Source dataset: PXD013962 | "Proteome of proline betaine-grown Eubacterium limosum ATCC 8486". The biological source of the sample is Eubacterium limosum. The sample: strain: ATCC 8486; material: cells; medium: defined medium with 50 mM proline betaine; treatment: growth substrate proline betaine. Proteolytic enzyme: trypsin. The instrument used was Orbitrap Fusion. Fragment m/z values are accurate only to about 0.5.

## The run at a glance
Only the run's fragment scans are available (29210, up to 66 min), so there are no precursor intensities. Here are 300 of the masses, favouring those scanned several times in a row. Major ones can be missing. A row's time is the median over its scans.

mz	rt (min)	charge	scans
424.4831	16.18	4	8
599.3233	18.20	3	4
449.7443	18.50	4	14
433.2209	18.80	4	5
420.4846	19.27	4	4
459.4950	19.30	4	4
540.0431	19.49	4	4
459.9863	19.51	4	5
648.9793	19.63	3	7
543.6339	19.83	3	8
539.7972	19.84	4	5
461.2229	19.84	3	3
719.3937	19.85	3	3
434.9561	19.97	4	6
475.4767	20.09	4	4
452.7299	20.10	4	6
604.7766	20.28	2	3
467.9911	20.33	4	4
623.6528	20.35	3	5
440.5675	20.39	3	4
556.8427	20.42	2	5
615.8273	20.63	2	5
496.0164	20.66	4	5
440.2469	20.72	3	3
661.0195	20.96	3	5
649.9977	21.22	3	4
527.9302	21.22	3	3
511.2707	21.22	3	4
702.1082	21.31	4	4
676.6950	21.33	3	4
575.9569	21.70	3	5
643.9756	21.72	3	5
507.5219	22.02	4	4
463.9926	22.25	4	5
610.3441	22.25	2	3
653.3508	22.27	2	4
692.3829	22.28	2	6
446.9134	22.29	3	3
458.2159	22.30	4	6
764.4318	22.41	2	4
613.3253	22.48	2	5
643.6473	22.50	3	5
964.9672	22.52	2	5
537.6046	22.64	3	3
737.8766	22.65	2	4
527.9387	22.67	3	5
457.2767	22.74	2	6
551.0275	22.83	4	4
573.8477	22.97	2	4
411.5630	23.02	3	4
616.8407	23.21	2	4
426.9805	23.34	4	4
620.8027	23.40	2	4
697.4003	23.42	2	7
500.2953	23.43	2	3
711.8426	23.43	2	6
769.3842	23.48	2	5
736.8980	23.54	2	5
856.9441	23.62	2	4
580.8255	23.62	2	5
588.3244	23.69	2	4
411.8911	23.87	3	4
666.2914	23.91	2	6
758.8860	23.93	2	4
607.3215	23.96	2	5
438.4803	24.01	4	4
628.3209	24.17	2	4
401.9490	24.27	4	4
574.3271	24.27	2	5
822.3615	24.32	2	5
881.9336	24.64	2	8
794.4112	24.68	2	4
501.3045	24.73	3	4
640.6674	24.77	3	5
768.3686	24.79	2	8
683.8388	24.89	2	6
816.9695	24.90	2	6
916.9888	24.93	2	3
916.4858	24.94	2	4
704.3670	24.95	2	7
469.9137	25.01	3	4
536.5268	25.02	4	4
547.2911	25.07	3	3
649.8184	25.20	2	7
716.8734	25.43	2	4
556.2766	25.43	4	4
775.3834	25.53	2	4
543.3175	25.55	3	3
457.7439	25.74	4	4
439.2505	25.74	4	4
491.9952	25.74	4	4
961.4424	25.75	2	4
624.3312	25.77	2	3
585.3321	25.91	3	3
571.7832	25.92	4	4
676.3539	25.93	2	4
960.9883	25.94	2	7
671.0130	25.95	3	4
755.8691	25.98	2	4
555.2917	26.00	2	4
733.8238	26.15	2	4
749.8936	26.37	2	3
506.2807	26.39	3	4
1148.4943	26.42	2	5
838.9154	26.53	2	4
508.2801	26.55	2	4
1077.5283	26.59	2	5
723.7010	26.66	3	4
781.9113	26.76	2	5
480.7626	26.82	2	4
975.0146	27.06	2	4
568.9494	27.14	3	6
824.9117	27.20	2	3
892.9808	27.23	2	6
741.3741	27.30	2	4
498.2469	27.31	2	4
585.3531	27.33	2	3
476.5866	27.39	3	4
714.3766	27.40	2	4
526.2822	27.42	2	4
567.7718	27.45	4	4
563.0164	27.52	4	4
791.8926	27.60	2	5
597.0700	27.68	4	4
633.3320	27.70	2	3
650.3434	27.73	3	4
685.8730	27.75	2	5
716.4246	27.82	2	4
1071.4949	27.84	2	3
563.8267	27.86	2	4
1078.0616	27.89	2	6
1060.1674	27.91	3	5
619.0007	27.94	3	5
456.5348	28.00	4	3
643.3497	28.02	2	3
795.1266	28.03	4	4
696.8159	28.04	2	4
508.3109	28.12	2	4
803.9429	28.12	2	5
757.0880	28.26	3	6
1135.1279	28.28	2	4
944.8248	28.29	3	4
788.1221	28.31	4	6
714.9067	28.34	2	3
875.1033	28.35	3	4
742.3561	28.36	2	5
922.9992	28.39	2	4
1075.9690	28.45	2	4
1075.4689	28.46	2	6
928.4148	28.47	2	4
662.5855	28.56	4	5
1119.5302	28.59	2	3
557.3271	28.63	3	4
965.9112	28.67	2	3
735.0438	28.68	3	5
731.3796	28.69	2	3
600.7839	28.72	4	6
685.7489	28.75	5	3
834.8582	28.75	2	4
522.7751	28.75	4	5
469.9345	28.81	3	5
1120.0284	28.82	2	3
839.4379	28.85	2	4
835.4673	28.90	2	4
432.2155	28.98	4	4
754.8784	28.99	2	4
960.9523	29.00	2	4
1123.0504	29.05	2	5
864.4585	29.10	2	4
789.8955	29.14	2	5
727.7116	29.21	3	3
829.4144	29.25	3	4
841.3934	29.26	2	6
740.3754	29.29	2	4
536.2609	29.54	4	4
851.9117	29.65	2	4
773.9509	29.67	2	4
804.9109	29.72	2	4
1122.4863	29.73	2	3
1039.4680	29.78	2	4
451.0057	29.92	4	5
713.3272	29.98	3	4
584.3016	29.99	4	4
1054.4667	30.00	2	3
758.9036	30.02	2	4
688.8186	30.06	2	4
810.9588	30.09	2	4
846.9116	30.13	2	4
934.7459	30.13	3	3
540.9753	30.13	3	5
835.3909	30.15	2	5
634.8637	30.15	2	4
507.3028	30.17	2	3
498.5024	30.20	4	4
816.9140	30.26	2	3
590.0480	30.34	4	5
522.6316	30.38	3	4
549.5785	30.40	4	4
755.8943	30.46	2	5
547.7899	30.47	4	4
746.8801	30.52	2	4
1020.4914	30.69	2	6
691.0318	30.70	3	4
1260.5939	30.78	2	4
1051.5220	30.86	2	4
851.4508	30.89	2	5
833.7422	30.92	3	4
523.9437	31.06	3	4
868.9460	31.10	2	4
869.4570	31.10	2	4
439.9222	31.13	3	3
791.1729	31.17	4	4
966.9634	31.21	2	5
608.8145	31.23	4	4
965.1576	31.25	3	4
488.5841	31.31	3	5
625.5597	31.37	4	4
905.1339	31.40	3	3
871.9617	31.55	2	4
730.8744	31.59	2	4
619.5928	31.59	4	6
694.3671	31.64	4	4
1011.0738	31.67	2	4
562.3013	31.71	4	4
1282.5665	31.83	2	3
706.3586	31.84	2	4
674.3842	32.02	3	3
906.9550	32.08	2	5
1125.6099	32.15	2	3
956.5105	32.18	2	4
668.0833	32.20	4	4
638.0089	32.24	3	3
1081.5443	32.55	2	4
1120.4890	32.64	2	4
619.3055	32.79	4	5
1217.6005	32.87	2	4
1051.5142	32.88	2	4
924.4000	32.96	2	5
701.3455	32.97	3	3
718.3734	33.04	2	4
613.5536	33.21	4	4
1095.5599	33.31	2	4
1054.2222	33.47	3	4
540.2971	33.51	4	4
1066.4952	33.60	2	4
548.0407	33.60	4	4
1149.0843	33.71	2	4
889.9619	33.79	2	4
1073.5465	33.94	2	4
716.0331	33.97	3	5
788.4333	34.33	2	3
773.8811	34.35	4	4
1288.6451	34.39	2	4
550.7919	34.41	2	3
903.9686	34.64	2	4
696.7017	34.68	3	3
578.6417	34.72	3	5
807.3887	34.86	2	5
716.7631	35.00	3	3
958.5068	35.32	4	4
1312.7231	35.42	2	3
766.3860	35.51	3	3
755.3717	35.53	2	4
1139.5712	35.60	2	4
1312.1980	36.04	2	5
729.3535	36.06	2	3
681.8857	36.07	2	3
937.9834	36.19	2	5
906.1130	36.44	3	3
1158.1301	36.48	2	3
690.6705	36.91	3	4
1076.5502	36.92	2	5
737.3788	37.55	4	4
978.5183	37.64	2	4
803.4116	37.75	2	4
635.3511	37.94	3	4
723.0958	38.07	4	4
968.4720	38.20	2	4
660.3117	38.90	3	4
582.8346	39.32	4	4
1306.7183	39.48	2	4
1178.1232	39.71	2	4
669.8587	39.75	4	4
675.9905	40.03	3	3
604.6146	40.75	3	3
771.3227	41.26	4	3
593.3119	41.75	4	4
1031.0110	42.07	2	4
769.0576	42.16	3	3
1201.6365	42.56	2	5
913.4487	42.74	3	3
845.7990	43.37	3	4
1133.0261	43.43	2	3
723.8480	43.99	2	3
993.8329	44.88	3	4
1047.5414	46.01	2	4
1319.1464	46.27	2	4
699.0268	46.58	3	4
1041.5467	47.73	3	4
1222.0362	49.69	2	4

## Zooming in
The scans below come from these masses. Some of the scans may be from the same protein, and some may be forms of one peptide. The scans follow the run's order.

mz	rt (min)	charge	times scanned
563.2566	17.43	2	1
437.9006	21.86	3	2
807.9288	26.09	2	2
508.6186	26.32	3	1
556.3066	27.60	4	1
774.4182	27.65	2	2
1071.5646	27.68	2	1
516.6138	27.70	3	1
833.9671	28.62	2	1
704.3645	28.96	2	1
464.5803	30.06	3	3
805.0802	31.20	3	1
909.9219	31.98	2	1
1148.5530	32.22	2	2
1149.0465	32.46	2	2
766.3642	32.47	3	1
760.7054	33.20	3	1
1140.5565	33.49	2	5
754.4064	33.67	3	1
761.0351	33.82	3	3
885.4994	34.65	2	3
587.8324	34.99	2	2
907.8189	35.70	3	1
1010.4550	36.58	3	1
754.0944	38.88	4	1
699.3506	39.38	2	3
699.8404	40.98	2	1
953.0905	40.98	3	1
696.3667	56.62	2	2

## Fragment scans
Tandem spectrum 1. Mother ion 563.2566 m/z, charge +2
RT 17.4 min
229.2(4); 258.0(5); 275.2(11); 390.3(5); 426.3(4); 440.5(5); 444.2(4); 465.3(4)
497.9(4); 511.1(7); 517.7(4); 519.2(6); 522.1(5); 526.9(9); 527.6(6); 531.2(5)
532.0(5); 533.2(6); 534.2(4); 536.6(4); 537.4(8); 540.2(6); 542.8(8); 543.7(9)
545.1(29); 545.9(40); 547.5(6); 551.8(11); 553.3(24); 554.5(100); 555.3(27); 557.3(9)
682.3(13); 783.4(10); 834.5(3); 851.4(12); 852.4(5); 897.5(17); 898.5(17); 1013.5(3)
Peak assignments:
ion	m/z
y2+	275.2
y3+	390.3
y4+	553.3
y5+	682.3
y6+	783.4
y7+	897.5
b2+	229.2
b4+	444.2
b7+	851.4
b4-H2O+	426.3
b7-NH3+	834.5
precursor-H2O++	554.5
b7+ isotope	852.4
ID: LN[Deamidated]NTEYDQK
How sure: 95%

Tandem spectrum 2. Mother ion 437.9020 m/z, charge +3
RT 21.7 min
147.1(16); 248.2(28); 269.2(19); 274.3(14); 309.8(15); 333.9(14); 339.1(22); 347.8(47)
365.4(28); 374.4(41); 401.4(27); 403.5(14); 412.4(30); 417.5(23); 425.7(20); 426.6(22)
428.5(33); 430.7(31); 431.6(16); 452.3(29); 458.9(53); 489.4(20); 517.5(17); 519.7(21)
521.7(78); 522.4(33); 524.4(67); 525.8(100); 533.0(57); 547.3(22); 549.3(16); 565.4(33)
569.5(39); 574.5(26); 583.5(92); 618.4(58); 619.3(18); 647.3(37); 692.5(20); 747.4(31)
Peak assignments:
ion	m/z
y1+	147.1
y2+	248.2
y4+	489.4
y5+	618.4
y5++	309.8
y6+	747.4
y6++	374.4
y7++	430.7
b4+	452.3
b5+	565.4
b6++	347.8
b7++	412.4
b9++	533.0
b10++	583.5
b5-H2O++	274.3
b7-H2O++	403.5
b10-H2O++	574.5
b3+ or y6-H2O++	365.4
y5+ isotope	619.3
ID: NHLSIEEQITK
How sure: 99%

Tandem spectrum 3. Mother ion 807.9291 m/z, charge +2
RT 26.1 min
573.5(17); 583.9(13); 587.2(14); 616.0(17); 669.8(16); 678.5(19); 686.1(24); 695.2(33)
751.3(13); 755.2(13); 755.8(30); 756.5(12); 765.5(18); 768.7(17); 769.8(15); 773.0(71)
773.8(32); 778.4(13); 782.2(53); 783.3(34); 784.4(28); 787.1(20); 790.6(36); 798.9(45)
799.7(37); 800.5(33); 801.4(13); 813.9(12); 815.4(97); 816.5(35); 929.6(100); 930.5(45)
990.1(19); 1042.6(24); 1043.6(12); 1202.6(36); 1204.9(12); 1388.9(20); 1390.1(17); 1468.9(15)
Peak assignments:
ion	m/z
y8+	815.4
y9+	929.6
y10+	1042.6
y11+	1202.6
y13+	1388.9
y13++	695.2
y14++	751.3
b5+	573.5
b14+	1468.9
b6+ or y13-H2O++	686.1
precursor-H2O++	798.9
y8+ isotope	816.5
y9+ isotope	930.5
y10+ isotope	1043.6
ID: IIGEC[Carbamidomethyl]INPTTNAALK
How sure: 99%

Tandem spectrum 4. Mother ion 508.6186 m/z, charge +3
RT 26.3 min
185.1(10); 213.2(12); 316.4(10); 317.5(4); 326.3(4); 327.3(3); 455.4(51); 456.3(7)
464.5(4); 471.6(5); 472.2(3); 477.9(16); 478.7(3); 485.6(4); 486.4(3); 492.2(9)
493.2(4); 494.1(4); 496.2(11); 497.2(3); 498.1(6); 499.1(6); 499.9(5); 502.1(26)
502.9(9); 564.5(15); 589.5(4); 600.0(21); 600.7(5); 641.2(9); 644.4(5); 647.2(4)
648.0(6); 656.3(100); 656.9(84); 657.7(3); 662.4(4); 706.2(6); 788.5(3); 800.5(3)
Peak assignments:
ion	m/z
y9++	464.5
y11++	564.5
y12++	600.0
y13++	656.3
y14++	706.2
b2+	213.2
b3+	326.3
y9-H2O++	455.4
a2+	185.1
ID: IVLATVSGDVHDIGK
How sure: 99%

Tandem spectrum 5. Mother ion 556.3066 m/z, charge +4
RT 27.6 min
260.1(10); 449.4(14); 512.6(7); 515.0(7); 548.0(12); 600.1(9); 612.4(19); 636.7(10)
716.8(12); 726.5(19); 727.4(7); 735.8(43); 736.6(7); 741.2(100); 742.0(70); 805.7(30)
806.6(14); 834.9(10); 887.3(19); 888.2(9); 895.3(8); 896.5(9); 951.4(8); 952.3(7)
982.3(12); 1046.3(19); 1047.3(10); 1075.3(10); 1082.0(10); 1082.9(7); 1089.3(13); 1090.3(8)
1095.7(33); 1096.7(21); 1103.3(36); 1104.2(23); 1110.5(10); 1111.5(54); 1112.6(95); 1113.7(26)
Peak assignments: no assignments
ID: no peptide assigned

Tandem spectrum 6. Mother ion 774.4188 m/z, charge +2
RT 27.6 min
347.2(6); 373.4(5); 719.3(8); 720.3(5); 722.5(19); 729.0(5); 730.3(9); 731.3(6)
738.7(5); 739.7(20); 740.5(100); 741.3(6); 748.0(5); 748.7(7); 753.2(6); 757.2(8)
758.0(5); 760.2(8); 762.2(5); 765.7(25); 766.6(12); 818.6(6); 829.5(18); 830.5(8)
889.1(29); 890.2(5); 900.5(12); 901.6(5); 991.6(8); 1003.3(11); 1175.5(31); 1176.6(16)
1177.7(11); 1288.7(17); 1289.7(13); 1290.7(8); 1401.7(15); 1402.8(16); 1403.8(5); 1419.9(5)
Peak assignments:
ion	m/z
y3+	373.4
y6+	719.3
y7+	818.6
b6+	730.3
b7+	829.5
b8+	900.5
b10+	1175.5
b11+	1288.7
b12+	1401.7
precursor-H2O++	765.7
y6+ isotope	720.3
b6+ isotope	731.3
b7+ isotope	830.5
b8+ isotope	901.6
b10+ isotope	1176.6
b11+ isotope	1289.7
b12+ isotope	1402.8
ID: RLMETVVAC[Carbamidomethyl]DIIK
How sure: 99%

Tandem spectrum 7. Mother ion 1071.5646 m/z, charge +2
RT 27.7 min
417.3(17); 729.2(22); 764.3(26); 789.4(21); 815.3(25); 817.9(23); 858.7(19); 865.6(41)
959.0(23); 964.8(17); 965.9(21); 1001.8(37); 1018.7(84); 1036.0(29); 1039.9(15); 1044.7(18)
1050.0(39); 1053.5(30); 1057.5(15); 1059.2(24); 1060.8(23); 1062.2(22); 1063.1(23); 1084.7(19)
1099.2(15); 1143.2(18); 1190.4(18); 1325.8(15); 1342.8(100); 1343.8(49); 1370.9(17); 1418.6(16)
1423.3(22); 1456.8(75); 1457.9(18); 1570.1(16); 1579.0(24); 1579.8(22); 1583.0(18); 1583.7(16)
Relative to scan 3, the neutral mass is about 527.27 Da heavier. Shifted by that mass: that scan's y8+ to 1342.8 (y12+ here), y9+ to 1456.8 (y13+ here), y10+ to 1570.1 (y14+ here).
Peak assignments:
ion	m/z
y3+	417.3
y7+	858.7
y12+	1342.8
y13+	1456.8
y13++	729.2
y14+	1570.1
y15++	865.6
y12-NH3+	1325.8
b15-H2O+	1579.0
y12+ isotope	1343.8
y13+ isotope	1457.9
ID: IIGEC[Carbamidomethyl]INPTTNAALKEELR
How sure: 90%

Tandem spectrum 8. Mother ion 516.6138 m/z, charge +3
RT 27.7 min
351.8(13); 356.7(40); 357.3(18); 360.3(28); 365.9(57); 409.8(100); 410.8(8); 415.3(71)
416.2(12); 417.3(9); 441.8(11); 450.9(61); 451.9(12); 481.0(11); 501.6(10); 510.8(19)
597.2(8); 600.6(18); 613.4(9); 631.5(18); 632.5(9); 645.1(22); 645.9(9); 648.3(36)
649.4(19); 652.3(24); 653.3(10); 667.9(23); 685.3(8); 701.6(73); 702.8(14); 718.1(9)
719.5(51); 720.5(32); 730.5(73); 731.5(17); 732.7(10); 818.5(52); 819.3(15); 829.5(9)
The same neutral mass as scan 6, at another charge and at about the same time. Shared peaks include that scan's b6+, b7+, y6+ and y7+.
Peak assignments:
ion	m/z
y5+	648.3
y6+	719.5
y6++	360.3
y7+	818.5
y7++	409.8
b6+	730.5
b6++	365.9
b7+	829.5
b7++	415.3
b8++	450.9
b11++	645.1
b12++	701.6
b5-H2O+	613.4
precursor-H2O+++	510.8
y5+ isotope	649.4
b6+ isotope	731.5
y7+ isotope	819.3
ID: RLMETVVAC[Carbamidomethyl]DIIK
How sure: 99%

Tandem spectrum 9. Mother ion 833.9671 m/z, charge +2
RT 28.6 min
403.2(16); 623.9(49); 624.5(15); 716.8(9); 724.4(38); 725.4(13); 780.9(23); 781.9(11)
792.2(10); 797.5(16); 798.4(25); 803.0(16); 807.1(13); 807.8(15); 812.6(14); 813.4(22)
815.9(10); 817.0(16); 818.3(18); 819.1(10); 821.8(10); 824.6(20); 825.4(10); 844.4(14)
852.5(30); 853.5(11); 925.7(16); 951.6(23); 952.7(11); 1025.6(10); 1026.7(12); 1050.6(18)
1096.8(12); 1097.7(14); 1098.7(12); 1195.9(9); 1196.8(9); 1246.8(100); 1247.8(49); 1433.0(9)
Peak assignments:
ion	m/z
y7+	724.4
y8+	852.5
y9+	951.6
y10+	1050.6
y12+	1246.8
y12++	623.9
b4-H2O+	403.2
b8-H2O+	797.5
y7+ isotope	725.4
y8+ isotope	853.5
y9+ isotope	952.7
y12+ isotope	1247.8
ID: YASVPVVVQPNAGLPR
How sure: 90%

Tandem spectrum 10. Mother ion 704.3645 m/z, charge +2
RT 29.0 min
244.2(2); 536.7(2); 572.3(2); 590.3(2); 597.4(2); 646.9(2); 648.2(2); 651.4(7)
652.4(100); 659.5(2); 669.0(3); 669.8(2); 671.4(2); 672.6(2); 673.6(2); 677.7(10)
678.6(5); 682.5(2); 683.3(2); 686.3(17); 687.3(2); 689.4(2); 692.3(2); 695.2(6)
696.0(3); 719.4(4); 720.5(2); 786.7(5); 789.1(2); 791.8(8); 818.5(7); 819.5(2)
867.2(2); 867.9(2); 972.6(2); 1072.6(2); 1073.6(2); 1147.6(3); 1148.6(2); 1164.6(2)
Compared with scan 8, the neutral mass is about 140.11 Da lighter. Recurring here: scan 8's y6+ and y7+. Moved by the same mass: scan 8's b6+ to 590.3 (b5+ here), b7+ to 689.4 (b6+ here).
Peak assignments:
ion	m/z
y6+	719.4
y7+	818.5
y10+	1147.6
b5+	590.3
b6+	689.4
b5-H2O+	572.3
y6+ isotope	720.5
y7+ isotope	819.5
ID: LM[Oxidation]ETVVAC[Carbamidomethyl]DIIK
How sure: 90%

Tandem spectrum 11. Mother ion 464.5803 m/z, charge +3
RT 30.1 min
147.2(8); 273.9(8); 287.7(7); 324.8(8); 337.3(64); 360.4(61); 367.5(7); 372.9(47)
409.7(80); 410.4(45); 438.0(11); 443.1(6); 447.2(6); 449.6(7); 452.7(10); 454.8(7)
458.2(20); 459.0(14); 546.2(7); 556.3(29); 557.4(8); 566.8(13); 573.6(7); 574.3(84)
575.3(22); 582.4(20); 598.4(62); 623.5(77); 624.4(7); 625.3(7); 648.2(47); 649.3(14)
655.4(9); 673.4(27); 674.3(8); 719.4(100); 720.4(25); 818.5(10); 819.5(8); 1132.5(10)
Against scan 10, the neutral mass is about 16.00 Da lighter. The peaks in common include that scan's y6+ and y7+. Moved by the same mass: scan 10's b6+ to 673.4.
Peak assignments:
ion	m/z
y1+	147.2
y5+	648.2
y5++	324.8
y6+	719.4
y6++	360.4
y7+	818.5
y7++	409.7
b5++	287.7
b6+	673.4
b6++	337.3
b7++	372.9
b8++	452.7
b10+	1132.5
b10++	566.8
b11++	623.5
b5-H2O+	556.3
b6-H2O+	655.4
a4+	447.2
a5+	546.2
b5+ or y10++	574.3
b5-H2O+ isotope	557.4
y5+ isotope	649.3
b6+ isotope	674.3
y6+ isotope	720.4
ID: LMETVVAC[Carbamidomethyl]DIIK
How sure: 99%

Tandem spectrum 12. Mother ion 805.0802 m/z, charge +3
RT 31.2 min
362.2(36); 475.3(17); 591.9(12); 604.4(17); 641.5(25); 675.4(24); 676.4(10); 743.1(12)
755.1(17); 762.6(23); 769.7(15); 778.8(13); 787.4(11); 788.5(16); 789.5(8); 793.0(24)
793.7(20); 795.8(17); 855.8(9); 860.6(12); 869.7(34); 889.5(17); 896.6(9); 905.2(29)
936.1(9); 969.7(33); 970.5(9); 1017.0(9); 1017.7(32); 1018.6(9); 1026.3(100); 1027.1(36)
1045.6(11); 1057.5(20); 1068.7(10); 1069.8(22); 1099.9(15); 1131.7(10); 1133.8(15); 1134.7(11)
Peak assignments: no assignments
ID: unknown

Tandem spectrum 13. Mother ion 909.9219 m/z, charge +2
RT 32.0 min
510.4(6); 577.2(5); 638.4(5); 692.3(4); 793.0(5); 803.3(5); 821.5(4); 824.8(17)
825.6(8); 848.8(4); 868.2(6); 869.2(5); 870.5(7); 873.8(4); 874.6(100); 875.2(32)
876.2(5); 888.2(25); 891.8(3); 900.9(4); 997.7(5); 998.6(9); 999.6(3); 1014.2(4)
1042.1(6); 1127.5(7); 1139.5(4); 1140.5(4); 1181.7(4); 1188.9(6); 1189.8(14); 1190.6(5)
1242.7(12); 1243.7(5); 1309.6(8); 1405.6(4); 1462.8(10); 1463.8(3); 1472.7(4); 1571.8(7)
Peak assignments:
ion	m/z
y4+	510.4
y5+	638.4
y8+	998.6
y9+	1127.5
y10+	1242.7
y11+	1405.6
y12+	1462.8
y13++	824.8
b5+	577.2
b6+	692.3
b7+	821.5
b10+	1181.7
b11+	1309.6
b12+	1472.7
b13+	1571.8
precursor-H2O++	900.9
y8+ isotope	999.6
y10+ isotope	1243.7
y12+ isotope	1463.8
ID: GLWGYDESC[Carbamidomethyl]IQYVTK
How sure: 99%

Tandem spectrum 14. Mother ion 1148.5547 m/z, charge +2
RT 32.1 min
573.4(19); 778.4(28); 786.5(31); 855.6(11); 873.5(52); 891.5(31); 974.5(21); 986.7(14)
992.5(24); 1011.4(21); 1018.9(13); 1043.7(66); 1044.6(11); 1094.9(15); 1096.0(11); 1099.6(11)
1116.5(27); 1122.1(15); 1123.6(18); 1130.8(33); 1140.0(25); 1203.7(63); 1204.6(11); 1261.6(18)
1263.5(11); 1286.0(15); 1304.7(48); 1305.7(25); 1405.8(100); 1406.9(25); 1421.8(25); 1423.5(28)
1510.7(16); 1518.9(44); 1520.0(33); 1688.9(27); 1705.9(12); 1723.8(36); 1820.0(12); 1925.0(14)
Peak assignments:
ion	m/z
y6+	573.4
y8+	786.5
y9+	873.5
y10+	986.7
y11+	1043.7
y12+	1203.7
y13+	1304.7
y14+	1405.8
y15+	1518.9
y17+	1688.9
y18+	1820.0
y20++	1018.9
b7+	778.4
b8+	891.5
b9+	992.5
b14+	1510.7
b16+	1723.8
b18+	1925.0
y9-H2O+	855.6
b9-H2O+	974.5
b16-H2O+	1705.9
y11+ isotope	1044.6
y12+ isotope	1204.6
y13+ isotope	1305.7
y14+ isotope	1406.9
y15+ isotope	1520.0
ID: M[Oxidation]ITDMGLLTTC[Carbamidomethyl]GLSNVSNGAPK
How sure: 80%
Could also be: MITDM[Oxidation]GLLTTC[Carbamidomethyl]GLSNVSNGAPK (20%)
Localization is not certain.

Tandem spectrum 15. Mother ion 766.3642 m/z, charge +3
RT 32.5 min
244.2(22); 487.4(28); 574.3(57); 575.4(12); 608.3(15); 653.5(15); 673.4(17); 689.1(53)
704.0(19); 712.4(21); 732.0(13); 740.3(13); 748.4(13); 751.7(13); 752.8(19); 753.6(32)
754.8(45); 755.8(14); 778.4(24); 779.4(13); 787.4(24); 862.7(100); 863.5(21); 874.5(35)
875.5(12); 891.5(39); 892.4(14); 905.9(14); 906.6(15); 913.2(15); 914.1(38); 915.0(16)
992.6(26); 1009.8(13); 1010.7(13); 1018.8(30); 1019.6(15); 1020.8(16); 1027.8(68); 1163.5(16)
Peak assignments:
ion	m/z
y2+	244.2
y5+	487.4
y6+	574.3
y7+	673.4
y8+	787.4
y9+	874.5
y13++	653.5
y14++	704.0
b5+	608.3
b7+	778.4
b8+	891.5
b9+	992.6
b13++	712.4
b16++	862.7
b17++	905.9
b20++	1027.8
y20++ or b20-H2O++	1018.8
y6+ isotope	575.4
b7+ isotope	779.4
y9+ isotope	875.5
b8+ isotope	892.4
ID: M[Oxidation]ITDMGLLTTC[Carbamidomethyl]GLSNVSN[Deamidated]GAPK
How sure: 60%
Could also be: MITDM[Oxidation]GLLTTC[Carbamidomethyl]GLSNVSN[Deamidated]GAPK (30%)
Localization is not certain.

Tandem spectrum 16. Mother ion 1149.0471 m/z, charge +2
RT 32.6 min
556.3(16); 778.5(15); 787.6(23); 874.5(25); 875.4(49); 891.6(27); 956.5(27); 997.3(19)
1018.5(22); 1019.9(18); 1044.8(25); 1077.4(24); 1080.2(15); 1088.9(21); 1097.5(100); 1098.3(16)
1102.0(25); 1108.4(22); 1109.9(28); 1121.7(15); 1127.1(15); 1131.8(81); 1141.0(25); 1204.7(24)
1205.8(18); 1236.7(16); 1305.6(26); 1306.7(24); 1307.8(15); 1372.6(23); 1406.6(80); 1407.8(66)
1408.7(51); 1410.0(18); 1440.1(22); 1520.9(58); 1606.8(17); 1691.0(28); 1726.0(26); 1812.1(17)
Peak assignments:
ion	m/z
y8+	787.6
y9+	874.5
y11+	1044.8
y12+	1204.7
y13+	1305.6
y14+	1406.6
b7+	778.5
b8+	891.6
y6-H2O+	556.3
b15-H2O+	1606.8
precursor-NH3++	1141.0
y12+ isotope	1205.8
y13+ isotope	1306.7
y14+ isotope	1407.8
ID: M[Oxidation]ITDMGLLTTC[Carbamidomethyl]GLSNVSN[Deamidated]GAPK
How sure: 60%
Could also be: MITDM[Oxidation]GLLTTC[Carbamidomethyl]GLSNVSN[Deamidated]GAPK (10%); M[Oxidation]ITDMGLLTTC[Carbamidomethyl]GLSN[Deamidated]VSNGAPK (10%); something unlisted (20%)
Localization is not certain.

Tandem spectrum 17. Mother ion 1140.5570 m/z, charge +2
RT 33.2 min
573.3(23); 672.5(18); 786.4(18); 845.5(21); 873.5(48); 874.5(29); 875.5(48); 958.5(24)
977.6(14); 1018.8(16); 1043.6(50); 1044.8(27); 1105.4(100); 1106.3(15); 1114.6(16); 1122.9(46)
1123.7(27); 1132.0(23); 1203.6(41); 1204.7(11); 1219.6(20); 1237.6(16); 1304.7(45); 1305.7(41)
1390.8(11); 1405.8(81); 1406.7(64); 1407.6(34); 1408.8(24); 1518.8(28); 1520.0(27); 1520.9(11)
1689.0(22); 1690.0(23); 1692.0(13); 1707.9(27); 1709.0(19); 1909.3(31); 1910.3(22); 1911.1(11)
Peak assignments:
ion	m/z
y6+	573.3
y7+	672.5
y8+	786.4
y9+	873.5
y11+	1043.6
y12+	1203.6
y13+	1304.7
y14+	1405.8
y15+	1518.8
y17+	1689.0
y20++	1018.8
b8+	875.5
b11+	1237.6
b16+	1707.9
b9-H2O+	958.5
b11-H2O+	1219.6
y9+ isotope	874.5
y11+ isotope	1044.8
y12+ isotope	1204.7
y13+ isotope	1305.7
y14+ isotope	1406.7
y17+ isotope	1690.0
b16+ isotope	1709.0
ID: MITDMGLLTTC[Carbamidomethyl]GLSNVSNGAPK
How sure: 99%

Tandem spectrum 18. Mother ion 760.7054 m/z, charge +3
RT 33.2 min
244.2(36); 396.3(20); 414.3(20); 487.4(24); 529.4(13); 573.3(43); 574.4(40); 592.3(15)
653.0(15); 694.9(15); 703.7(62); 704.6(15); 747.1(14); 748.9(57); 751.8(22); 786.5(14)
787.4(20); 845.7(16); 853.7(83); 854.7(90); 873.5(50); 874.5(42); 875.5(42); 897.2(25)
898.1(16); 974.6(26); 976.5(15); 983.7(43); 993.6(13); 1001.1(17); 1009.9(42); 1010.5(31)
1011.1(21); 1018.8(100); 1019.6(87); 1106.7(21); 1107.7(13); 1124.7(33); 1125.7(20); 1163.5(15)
The same neutral mass as scan 17, in a different charge state and at about the same time. The peaks in common include scan 17's b8+, y6+, y8+ and y9+.
Peak assignments:
ion	m/z
y2+	244.2
y6+	573.3
y8+	786.5
y9+	873.5
y13++	653.0
y14++	703.7
b5+	592.3
b8+	875.5
b9+	976.5
b16++	854.7
b19++	983.7
b19-H2O++	974.6
y20++ or b20++	1018.8
ID: MITDMGLLTTC[Carbamidomethyl]GLSNVSNGAPK
How sure: 90%

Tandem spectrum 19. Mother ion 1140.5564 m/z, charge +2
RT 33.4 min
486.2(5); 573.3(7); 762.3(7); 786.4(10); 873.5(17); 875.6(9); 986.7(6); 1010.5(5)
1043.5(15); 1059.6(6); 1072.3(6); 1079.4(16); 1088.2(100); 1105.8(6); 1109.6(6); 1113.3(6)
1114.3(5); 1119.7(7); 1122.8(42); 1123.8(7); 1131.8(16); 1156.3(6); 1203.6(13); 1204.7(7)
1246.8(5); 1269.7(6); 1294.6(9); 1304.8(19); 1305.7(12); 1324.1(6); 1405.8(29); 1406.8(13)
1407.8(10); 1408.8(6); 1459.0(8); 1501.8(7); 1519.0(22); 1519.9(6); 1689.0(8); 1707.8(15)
The same precursor as scan 17 and at about the same time. Recurring here: scan 17's y8+, y9+, y11+, y12+, y13+, y14+, y15+ and y17+.
Peak assignments:
ion	m/z
y5+	486.2
y6+	573.3
y8+	786.4
y9+	873.5
y10+	986.7
y11+	1043.5
y12+	1203.6
y13+	1304.8
y14+	1405.8
y15+	1519.0
y17+	1689.0
b7+	762.3
b8+	875.6
b12+	1294.6
b16+	1707.8
y15-NH3+	1501.8
b10-H2O+	1059.6
precursor-H2O++	1131.8
y12+ isotope	1204.7
y13+ isotope	1305.7
y14+ isotope	1406.8
y15+ isotope	1519.9
ID: MITDMGLLTTC[Carbamidomethyl]GLSNVSNGAPK
How sure: 99%

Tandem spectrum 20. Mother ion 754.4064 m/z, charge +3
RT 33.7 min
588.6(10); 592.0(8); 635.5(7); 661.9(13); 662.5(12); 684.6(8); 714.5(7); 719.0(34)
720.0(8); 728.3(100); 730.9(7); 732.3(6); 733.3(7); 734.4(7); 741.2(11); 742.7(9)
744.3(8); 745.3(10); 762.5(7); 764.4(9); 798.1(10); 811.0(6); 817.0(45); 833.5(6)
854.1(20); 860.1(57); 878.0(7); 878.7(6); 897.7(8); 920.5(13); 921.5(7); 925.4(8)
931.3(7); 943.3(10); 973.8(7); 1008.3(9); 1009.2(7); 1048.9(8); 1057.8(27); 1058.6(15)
Peak assignments:
ion	m/z
y6+	762.5
y7+	833.5
y8+	920.5
b11++	635.5
b13++	714.5
b16++	878.0
b18++	1008.3
y6-H2O+	744.3
b12-H2O++	661.9
b14-H2O++	741.2
b19++ or y19-H2O++	1057.8
y8+ isotope	921.5
ID: KNVLLDC[Carbamidomethyl]LVLTASAQQEMVK via the M+1 peak
How sure: 80%
Could also be: something unlisted (20%)

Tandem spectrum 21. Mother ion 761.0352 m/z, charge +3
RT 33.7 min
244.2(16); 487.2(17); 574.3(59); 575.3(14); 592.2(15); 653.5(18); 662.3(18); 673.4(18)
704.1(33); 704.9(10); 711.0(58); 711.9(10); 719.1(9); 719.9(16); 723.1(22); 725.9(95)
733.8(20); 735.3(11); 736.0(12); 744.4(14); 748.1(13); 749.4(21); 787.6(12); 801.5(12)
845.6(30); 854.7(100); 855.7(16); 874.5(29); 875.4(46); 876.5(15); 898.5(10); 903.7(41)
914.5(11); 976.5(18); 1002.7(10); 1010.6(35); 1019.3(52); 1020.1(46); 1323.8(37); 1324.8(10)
Relative to scan 18, this peptide measures about 0.99 Da heavier. Shared peaks include scan 18's b5+, b8+, b9+, b16++ and y2+.
Peak assignments:
ion	m/z
y2+	244.2
y5+	487.2
y6+	574.3
y7+	673.4
y8+	787.6
y9+	874.5
y13++	653.5
y17++	845.6
b5+	592.2
b8+	875.4
b9+	976.5
b14++	748.1
b16++	854.7
b7-H2O+	744.4
b20-H2O++	1010.6
y14++ or b13++	704.1
y20++ or b20++	1019.3
y6+ isotope	575.3
b8+ isotope	876.5
ID: MITDMGLLTTC[Carbamidomethyl]GLSNVSN[Deamidated]GAPK
How sure: 85%
Could also be: something unlisted (15%)

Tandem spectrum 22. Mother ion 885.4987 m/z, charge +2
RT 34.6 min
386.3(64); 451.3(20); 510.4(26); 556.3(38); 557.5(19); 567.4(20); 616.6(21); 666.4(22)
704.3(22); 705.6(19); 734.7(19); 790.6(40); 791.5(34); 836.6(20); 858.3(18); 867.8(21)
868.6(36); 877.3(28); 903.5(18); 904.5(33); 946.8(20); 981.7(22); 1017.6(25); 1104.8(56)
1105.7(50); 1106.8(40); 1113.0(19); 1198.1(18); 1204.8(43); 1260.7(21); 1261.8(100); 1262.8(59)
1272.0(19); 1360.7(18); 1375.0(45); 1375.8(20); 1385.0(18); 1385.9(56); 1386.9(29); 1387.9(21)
Peak assignments:
ion	m/z
y3+	386.3
y5+	556.3
y7+	790.6
y8+	903.5
y9+	1017.6
y10+	1104.8
y12+	1260.7
b5+	510.4
b6+	567.4
b7+	666.4
ID: VPTVLGVSNISFGLPNR
How sure: 98%

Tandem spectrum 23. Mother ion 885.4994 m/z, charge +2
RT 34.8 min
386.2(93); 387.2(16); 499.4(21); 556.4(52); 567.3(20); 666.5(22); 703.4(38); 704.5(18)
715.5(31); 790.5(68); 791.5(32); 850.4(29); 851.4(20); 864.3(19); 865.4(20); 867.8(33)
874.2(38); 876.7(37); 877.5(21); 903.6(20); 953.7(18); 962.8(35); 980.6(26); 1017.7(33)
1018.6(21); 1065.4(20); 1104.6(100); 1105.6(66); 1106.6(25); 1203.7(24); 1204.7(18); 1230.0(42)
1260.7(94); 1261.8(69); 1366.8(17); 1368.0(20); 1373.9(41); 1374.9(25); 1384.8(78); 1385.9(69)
The same precursor as scan 22 and at about the same time. Shared peaks include scan 22's b7+, y3+, y5+, y7+, y8+, y9+, y10+ and y12+.
Peak assignments:
ion	m/z
y3+	386.2
y4+	499.4
y5+	556.4
y6+	703.4
y7+	790.5
y8+	903.6
y9+	1017.7
y10+	1104.6
y11+	1203.7
y12+	1260.7
y13+	1373.9
b6+	567.3
b7+	666.5
b10+	980.6
b14+	1384.8
b9-NH3+	850.4
b14-H2O+	1366.8
precursor-H2O++	876.7
y3+ isotope	387.2
y6+ isotope	704.5
y7+ isotope	791.5
b9-NH3+ isotope	851.4
y9+ isotope	1018.6
y10+ isotope	1105.6
y11+ isotope	1204.7
y12+ isotope	1261.8
y13+ isotope	1374.9
b14+ isotope	1385.9
ID: VPTVLGVSNISFGLPNR
How sure: 99%

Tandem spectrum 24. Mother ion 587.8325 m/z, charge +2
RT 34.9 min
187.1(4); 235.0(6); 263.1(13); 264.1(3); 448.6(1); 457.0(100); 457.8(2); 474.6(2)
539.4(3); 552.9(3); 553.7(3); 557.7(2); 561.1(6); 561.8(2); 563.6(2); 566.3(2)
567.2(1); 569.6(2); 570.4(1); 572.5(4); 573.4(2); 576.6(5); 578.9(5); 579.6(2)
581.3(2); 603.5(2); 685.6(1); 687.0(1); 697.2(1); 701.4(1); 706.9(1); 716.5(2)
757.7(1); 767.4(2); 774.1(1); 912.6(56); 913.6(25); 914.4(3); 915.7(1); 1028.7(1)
Peak assignments:
ion	m/z
y4+	474.6
y5+	603.5
y6+	716.5
y8+	912.6
y8++	457.0
b2+	263.1
b5+	572.5
b6+	701.4
a2+	235.0
precursor-H2O++	578.9
y8+ isotope	913.6
ID: MMPVIETLLK
How sure: 99%

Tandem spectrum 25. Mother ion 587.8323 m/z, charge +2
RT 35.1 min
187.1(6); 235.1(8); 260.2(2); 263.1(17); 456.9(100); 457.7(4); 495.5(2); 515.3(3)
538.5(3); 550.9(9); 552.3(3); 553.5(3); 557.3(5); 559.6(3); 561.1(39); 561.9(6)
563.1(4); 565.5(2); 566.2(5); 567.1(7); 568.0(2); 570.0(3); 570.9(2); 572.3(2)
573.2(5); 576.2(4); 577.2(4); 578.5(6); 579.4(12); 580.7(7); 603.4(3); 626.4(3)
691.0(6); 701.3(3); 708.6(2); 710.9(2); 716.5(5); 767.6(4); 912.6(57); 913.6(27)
The same precursor as scan 24 and at about the same time. Shared peaks include scan 24's b2+, b5+, b6+, y5+, y6+, y8+ and y8++.
Peak assignments:
ion	m/z
y2+	260.2
y5+	603.4
y6+	716.5
y8+	912.6
y8++	456.9
b2+	263.1
b5+	572.3
b6+	701.3
a2+	235.1
y8+ isotope	913.6
ID: MMPVIETLLK
How sure: 99%

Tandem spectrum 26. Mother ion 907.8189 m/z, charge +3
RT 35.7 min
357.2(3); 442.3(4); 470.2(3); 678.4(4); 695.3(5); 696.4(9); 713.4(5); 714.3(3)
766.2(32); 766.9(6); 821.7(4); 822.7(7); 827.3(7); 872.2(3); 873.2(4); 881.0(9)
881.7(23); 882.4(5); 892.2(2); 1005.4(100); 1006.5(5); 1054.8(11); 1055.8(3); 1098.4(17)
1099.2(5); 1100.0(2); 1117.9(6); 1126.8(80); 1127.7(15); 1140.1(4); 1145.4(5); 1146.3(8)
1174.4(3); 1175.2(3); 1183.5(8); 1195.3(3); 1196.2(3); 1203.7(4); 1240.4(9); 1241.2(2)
Peak assignments:
ion	m/z
y15++	892.2
y17++	1005.4
y18++	1054.8
y19++	1098.4
y20++	1126.8
y21++	1183.5
y22++	1240.4
b3+	357.2
b4+	470.2
b7+	713.4
b7-H2O+	695.3
b7-NH3+	696.4
a4+	442.3
b7+ isotope	714.3
ID: LENIGSVPEALTLTHPEIIQDIYR
How sure: 90%

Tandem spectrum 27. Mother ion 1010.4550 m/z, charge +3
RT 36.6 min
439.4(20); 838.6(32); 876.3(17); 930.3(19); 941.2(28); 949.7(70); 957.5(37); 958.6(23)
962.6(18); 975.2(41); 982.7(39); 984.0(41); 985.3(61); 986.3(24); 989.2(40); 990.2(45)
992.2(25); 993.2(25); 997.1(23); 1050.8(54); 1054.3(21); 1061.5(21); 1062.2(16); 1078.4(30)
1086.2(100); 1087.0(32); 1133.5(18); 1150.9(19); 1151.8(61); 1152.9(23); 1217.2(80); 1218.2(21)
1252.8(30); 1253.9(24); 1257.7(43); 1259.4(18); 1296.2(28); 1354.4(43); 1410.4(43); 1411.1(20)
Peak assignments:
ion	m/z
y16++	949.7
y17++	985.3
y18++	1050.8
y19++	1086.2
y20++	1151.8
y21++	1217.2
y22++	1252.8
y23++	1296.2
y25++	1410.4
b4+	439.4
b9+	930.3
b10+	1061.5
y15++ or b16-H2O++	876.3
ID: PLLDSAMMAMAM[Oxidation]C[Carbamidomethyl]C[Carbamidomethyl]GLSSAIINPC[Carbamidomethyl]DKR
How sure: 85%
Could also be: something unlisted (15%)

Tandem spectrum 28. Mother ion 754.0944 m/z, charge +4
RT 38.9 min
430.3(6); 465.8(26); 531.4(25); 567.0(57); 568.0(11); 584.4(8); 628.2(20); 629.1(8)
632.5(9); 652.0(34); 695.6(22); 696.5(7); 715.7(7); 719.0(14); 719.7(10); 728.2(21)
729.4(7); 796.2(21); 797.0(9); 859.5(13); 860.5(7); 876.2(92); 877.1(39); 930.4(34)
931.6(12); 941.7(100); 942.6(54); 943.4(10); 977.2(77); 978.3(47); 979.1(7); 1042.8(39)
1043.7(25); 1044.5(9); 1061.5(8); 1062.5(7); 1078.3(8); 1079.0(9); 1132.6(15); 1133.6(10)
Compared with scan 27, the neutral mass is about 15.99 Da lighter. Recurring here: scan 27's b9+ and b10+. Shifted by that mass, divided by the ion's charge: scan 27's y16++ to 941.7, y17++ to 977.2, y18++ to 1042.8, y19++ to 1078.3.
Peak assignments:
ion	m/z
y14++	796.2
y15++	876.2
y15+++	584.4
y16++	941.7
y16+++	628.2
y17++	977.2
y17+++	652.0
y18++	1042.8
y18+++	695.6
y19++	1078.3
b7+	728.2
b8+	859.5
b8++	430.3
b9+	930.4
b9++	465.8
b10+	1061.5
b11+	1132.6
b11++	567.0
b12++	632.5
b7+ isotope	729.4
b8+ isotope	860.5
b9+ isotope	931.6
b11+ isotope	1133.6
ID: PLLDSAMMAMAMC[Carbamidomethyl]C[Carbamidomethyl]GLSSAIINPC[Carbamidomethyl]DKR
How sure: 90%

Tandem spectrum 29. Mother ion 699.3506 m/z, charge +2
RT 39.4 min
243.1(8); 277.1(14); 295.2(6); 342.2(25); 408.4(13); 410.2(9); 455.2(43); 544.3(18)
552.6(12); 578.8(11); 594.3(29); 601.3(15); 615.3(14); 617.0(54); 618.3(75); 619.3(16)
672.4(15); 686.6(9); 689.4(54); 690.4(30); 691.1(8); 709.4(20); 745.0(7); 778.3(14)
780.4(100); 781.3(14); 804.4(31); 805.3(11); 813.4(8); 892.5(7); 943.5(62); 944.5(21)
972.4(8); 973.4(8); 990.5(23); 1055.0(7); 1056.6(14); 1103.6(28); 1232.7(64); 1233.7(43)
Peak assignments:
ion	m/z
y2+	295.2
y3+	408.4
y5+	594.3
y6+	709.4
y7+	780.4
y8+	943.5
y9+	1056.6
b3+	342.2
b4+	455.2
b5+	618.3
b6+	689.4
b7+	804.4
b9+	990.5
b10+	1103.6
b11+	1232.7
y2-H2O+	277.1
b5-NH3+	601.3
b6-NH3+	672.4
b9-H2O+	972.4
precursor-NH3++	691.1
b5+ isotope	619.3
y7+ isotope	781.3
b7+ isotope	805.3
y8+ isotope	944.5
b11+ isotope	1233.7
ID: NNILYADSVLEF
How sure: 99%

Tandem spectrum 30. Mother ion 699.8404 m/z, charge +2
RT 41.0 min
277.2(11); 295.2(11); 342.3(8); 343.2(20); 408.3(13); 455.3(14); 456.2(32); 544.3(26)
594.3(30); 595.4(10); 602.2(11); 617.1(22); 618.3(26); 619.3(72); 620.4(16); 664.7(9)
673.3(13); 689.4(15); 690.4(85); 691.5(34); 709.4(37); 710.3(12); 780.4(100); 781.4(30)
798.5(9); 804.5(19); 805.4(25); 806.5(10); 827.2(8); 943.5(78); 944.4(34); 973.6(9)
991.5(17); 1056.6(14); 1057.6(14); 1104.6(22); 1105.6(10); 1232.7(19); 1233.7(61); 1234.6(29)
Relative to scan 29, this peptide measures about 0.98 Da heavier. The peaks in common include scan 29's y2+, y3+, y5+, y6+, y7+, y8+ and y9+.
Peak assignments:
ion	m/z
y2+	295.2
y3+	408.3
y5+	594.3
y6+	709.4
y7+	780.4
y8+	943.5
y9+	1056.6
b3+	343.2
b4+	456.2
b5+	619.3
b6+	690.4
b7+	805.4
b9+	991.5
b10+	1104.6
b11+	1233.7
y2-H2O+	277.2
b5-NH3+	602.2
b6-NH3+	673.3
b9-H2O+	973.6
y5+ isotope	595.4
b5+ isotope	620.4
y6+ isotope	710.3
y7+ isotope	781.4
b7+ isotope	806.5
y8+ isotope	944.4
b10+ isotope	1105.6
b11+ isotope	1234.6
ID: NN[Deamidated]ILYADSVLEF
How sure: 70%
Could also be: N[Deamidated]NILYADSVLEF (25%)
Localization is not certain.

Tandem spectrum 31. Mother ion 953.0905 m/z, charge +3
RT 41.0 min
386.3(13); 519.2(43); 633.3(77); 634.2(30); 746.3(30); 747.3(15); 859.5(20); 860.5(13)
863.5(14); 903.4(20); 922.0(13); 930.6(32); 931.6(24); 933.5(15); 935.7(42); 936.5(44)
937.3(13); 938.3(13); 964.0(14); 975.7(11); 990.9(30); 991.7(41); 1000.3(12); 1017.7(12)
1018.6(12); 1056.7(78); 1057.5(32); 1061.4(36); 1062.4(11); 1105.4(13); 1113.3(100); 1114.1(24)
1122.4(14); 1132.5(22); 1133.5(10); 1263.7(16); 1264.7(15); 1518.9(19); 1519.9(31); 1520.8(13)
Against scan 28, the neutral mass is about 156.10 Da lighter. Shared peaks include that scan's b10+ and b11+. Moved by the same mass, divided by the ion's charge: that scan's y16++ to 863.5 (y15++ here).
Peak assignments:
ion	m/z
y4+	519.2
y5+	633.3
y6+	746.3
y9+	1017.7
y15++	863.5
b10+	1061.4
b11+	1132.5
b12+	1263.7
b20++	1056.7
b21++	1113.3
y7+ or b8+	859.5
y8+ or b9+	930.6
b19-H2O++ or y18-H2O++	990.9
y18++ or b19++	1000.3
y5+ isotope	634.2
y6+ isotope	747.3
b10+ isotope	1062.4
b11+ isotope	1133.5
b12+ isotope	1264.7
ID: PLLDSAMMAMAMC[Carbamidomethyl]C[Carbamidomethyl]GLSSAIINPC[Carbamidomethyl]DK
How sure: 90%

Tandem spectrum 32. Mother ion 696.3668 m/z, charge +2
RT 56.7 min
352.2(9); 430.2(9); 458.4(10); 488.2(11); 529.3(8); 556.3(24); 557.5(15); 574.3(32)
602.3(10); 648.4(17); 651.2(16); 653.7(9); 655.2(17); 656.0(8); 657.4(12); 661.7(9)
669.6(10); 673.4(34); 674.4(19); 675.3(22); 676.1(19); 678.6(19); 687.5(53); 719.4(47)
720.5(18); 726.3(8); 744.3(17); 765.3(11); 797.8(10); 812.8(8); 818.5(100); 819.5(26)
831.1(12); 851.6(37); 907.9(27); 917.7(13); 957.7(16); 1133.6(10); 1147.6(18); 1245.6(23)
Same neutral mass as scan 11, in a different charge state, but 27 min later. Shared peaks include scan 11's b6+, y5+, y6+ and y7+.
Peak assignments:
ion	m/z
y4+	488.2
y5+	648.4
y6+	719.4
y7+	818.5
y8+	917.7
y10+	1147.6
b5+	574.3
b6+	673.4
b7+	744.3
b11+	1245.6
b5-H2O+	556.3
b7-H2O+	726.3
precursor-H2O++	687.5
b6+ isotope	674.4
y6+ isotope	720.5
y7+ isotope	819.5
ID: LMETVVAC[Carbamidomethyl]DIIK
How sure: 99%

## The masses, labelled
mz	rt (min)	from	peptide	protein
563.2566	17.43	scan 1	LN[Deamidated]NTEYDQK	Methionine synthase (A0AAC9W2B6)
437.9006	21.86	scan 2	NHLSIEEQITK	Methionine synthase (A0AAC9W2B6)
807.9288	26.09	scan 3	IIGEC[Carbamidomethyl]INPTTNAALK	Methionine synthase (A0AAC9W2B6)
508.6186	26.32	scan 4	IVLATVSGDVHDIGK	Methionine synthase (A0AAC9W2B6)
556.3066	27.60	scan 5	unlabelled	-
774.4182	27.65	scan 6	RLMETVVAC[Carbamidomethyl]DIIK	acsE
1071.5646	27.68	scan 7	IIGEC[Carbamidomethyl]INPTTNAALKEELR	Methionine synthase (A0AAC9W2B6)
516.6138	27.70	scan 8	RLMETVVAC[Carbamidomethyl]DIIK	acsE
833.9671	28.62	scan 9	YASVPVVVQPNAGLPR	Methionine synthase (A0AAC9W2B6)
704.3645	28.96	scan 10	LM[Oxidation]ETVVAC[Carbamidomethyl]DIIK	acsE
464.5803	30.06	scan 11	LMETVVAC[Carbamidomethyl]DIIK	acsE
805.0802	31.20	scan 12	unlabelled	-
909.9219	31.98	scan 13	GLWGYDESC[Carbamidomethyl]IQYVTK	Methionine synthase (A0AAC9W2B6)
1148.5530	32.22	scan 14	M[Oxidation]ITDMGLLTTC[Carbamidomethyl]GLSNVSNGAPK (site uncertain)	acsE
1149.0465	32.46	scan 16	M[Oxidation]ITDMGLLTTC[Carbamidomethyl]GLSNVSN[Deamidated]GAPK (site uncertain)	acsE
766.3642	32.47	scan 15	M[Oxidation]ITDMGLLTTC[Carbamidomethyl]GLSNVSN[Deamidated]GAPK (site uncertain)	acsE
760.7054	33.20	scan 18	MITDMGLLTTC[Carbamidomethyl]GLSNVSNGAPK	acsE
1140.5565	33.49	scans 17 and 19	MITDMGLLTTC[Carbamidomethyl]GLSNVSNGAPK	acsE
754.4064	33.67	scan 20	KNVLLDC[Carbamidomethyl]LVLTASAQQEMVK via the M+1 peak (uncertain)	Methionine synthase (A0AAC9W2B6), if the peptide is right
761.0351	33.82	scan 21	MITDMGLLTTC[Carbamidomethyl]GLSNVSN[Deamidated]GAPK	acsE
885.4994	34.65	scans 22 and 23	VPTVLGVSNISFGLPNR	Methionine synthase (A0AAC9W2B6)
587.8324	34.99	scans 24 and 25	MMPVIETLLK	Methionine synthase (A0AAC9W2B6)
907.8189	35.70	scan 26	LENIGSVPEALTLTHPEIIQDIYR	Methionine synthase (A0AAC9W2B6)
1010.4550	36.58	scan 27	PLLDSAMMAMAM[Oxidation]C[Carbamidomethyl]C[Carbamidomethyl]GLSSAIINPC[Carbamidomethyl]DKR	acsE
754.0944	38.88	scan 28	PLLDSAMMAMAMC[Carbamidomethyl]C[Carbamidomethyl]GLSSAIINPC[Carbamidomethyl]DKR	acsE
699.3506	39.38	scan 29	NNILYADSVLEF	acsE
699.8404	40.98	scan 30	NN[Deamidated]ILYADSVLEF (site uncertain)	acsE
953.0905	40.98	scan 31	PLLDSAMMAMAMC[Carbamidomethyl]C[Carbamidomethyl]GLSSAIINPC[Carbamidomethyl]DK	acsE
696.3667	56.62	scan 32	LMETVVAC[Carbamidomethyl]DIIK	acsE

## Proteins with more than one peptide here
- Scans 1, 2, 3, 4, 7, 9, 13, 22, 23, 24, 25 and 26: 10 peptides of Methionine synthase (B2M23_08240, A0AAC9W2B6). These scans cover residues 26-49, 71-79, 208-233, 316-334, 503-519, 556-570, 660-670 and 673-687 of its 791 residues. Scan 20 may belong here too.
- Scans 6, 8, 10, 11, 14, 15, 16, 17, 18, 19, 21, 27, 28, 29, 30, 31 and 32: 6 peptides of Carbon monoxide dehydrogenase (acsE, A0A0U3EME7). These scans cover residues 186-207 and 211-261 of its 261 residues.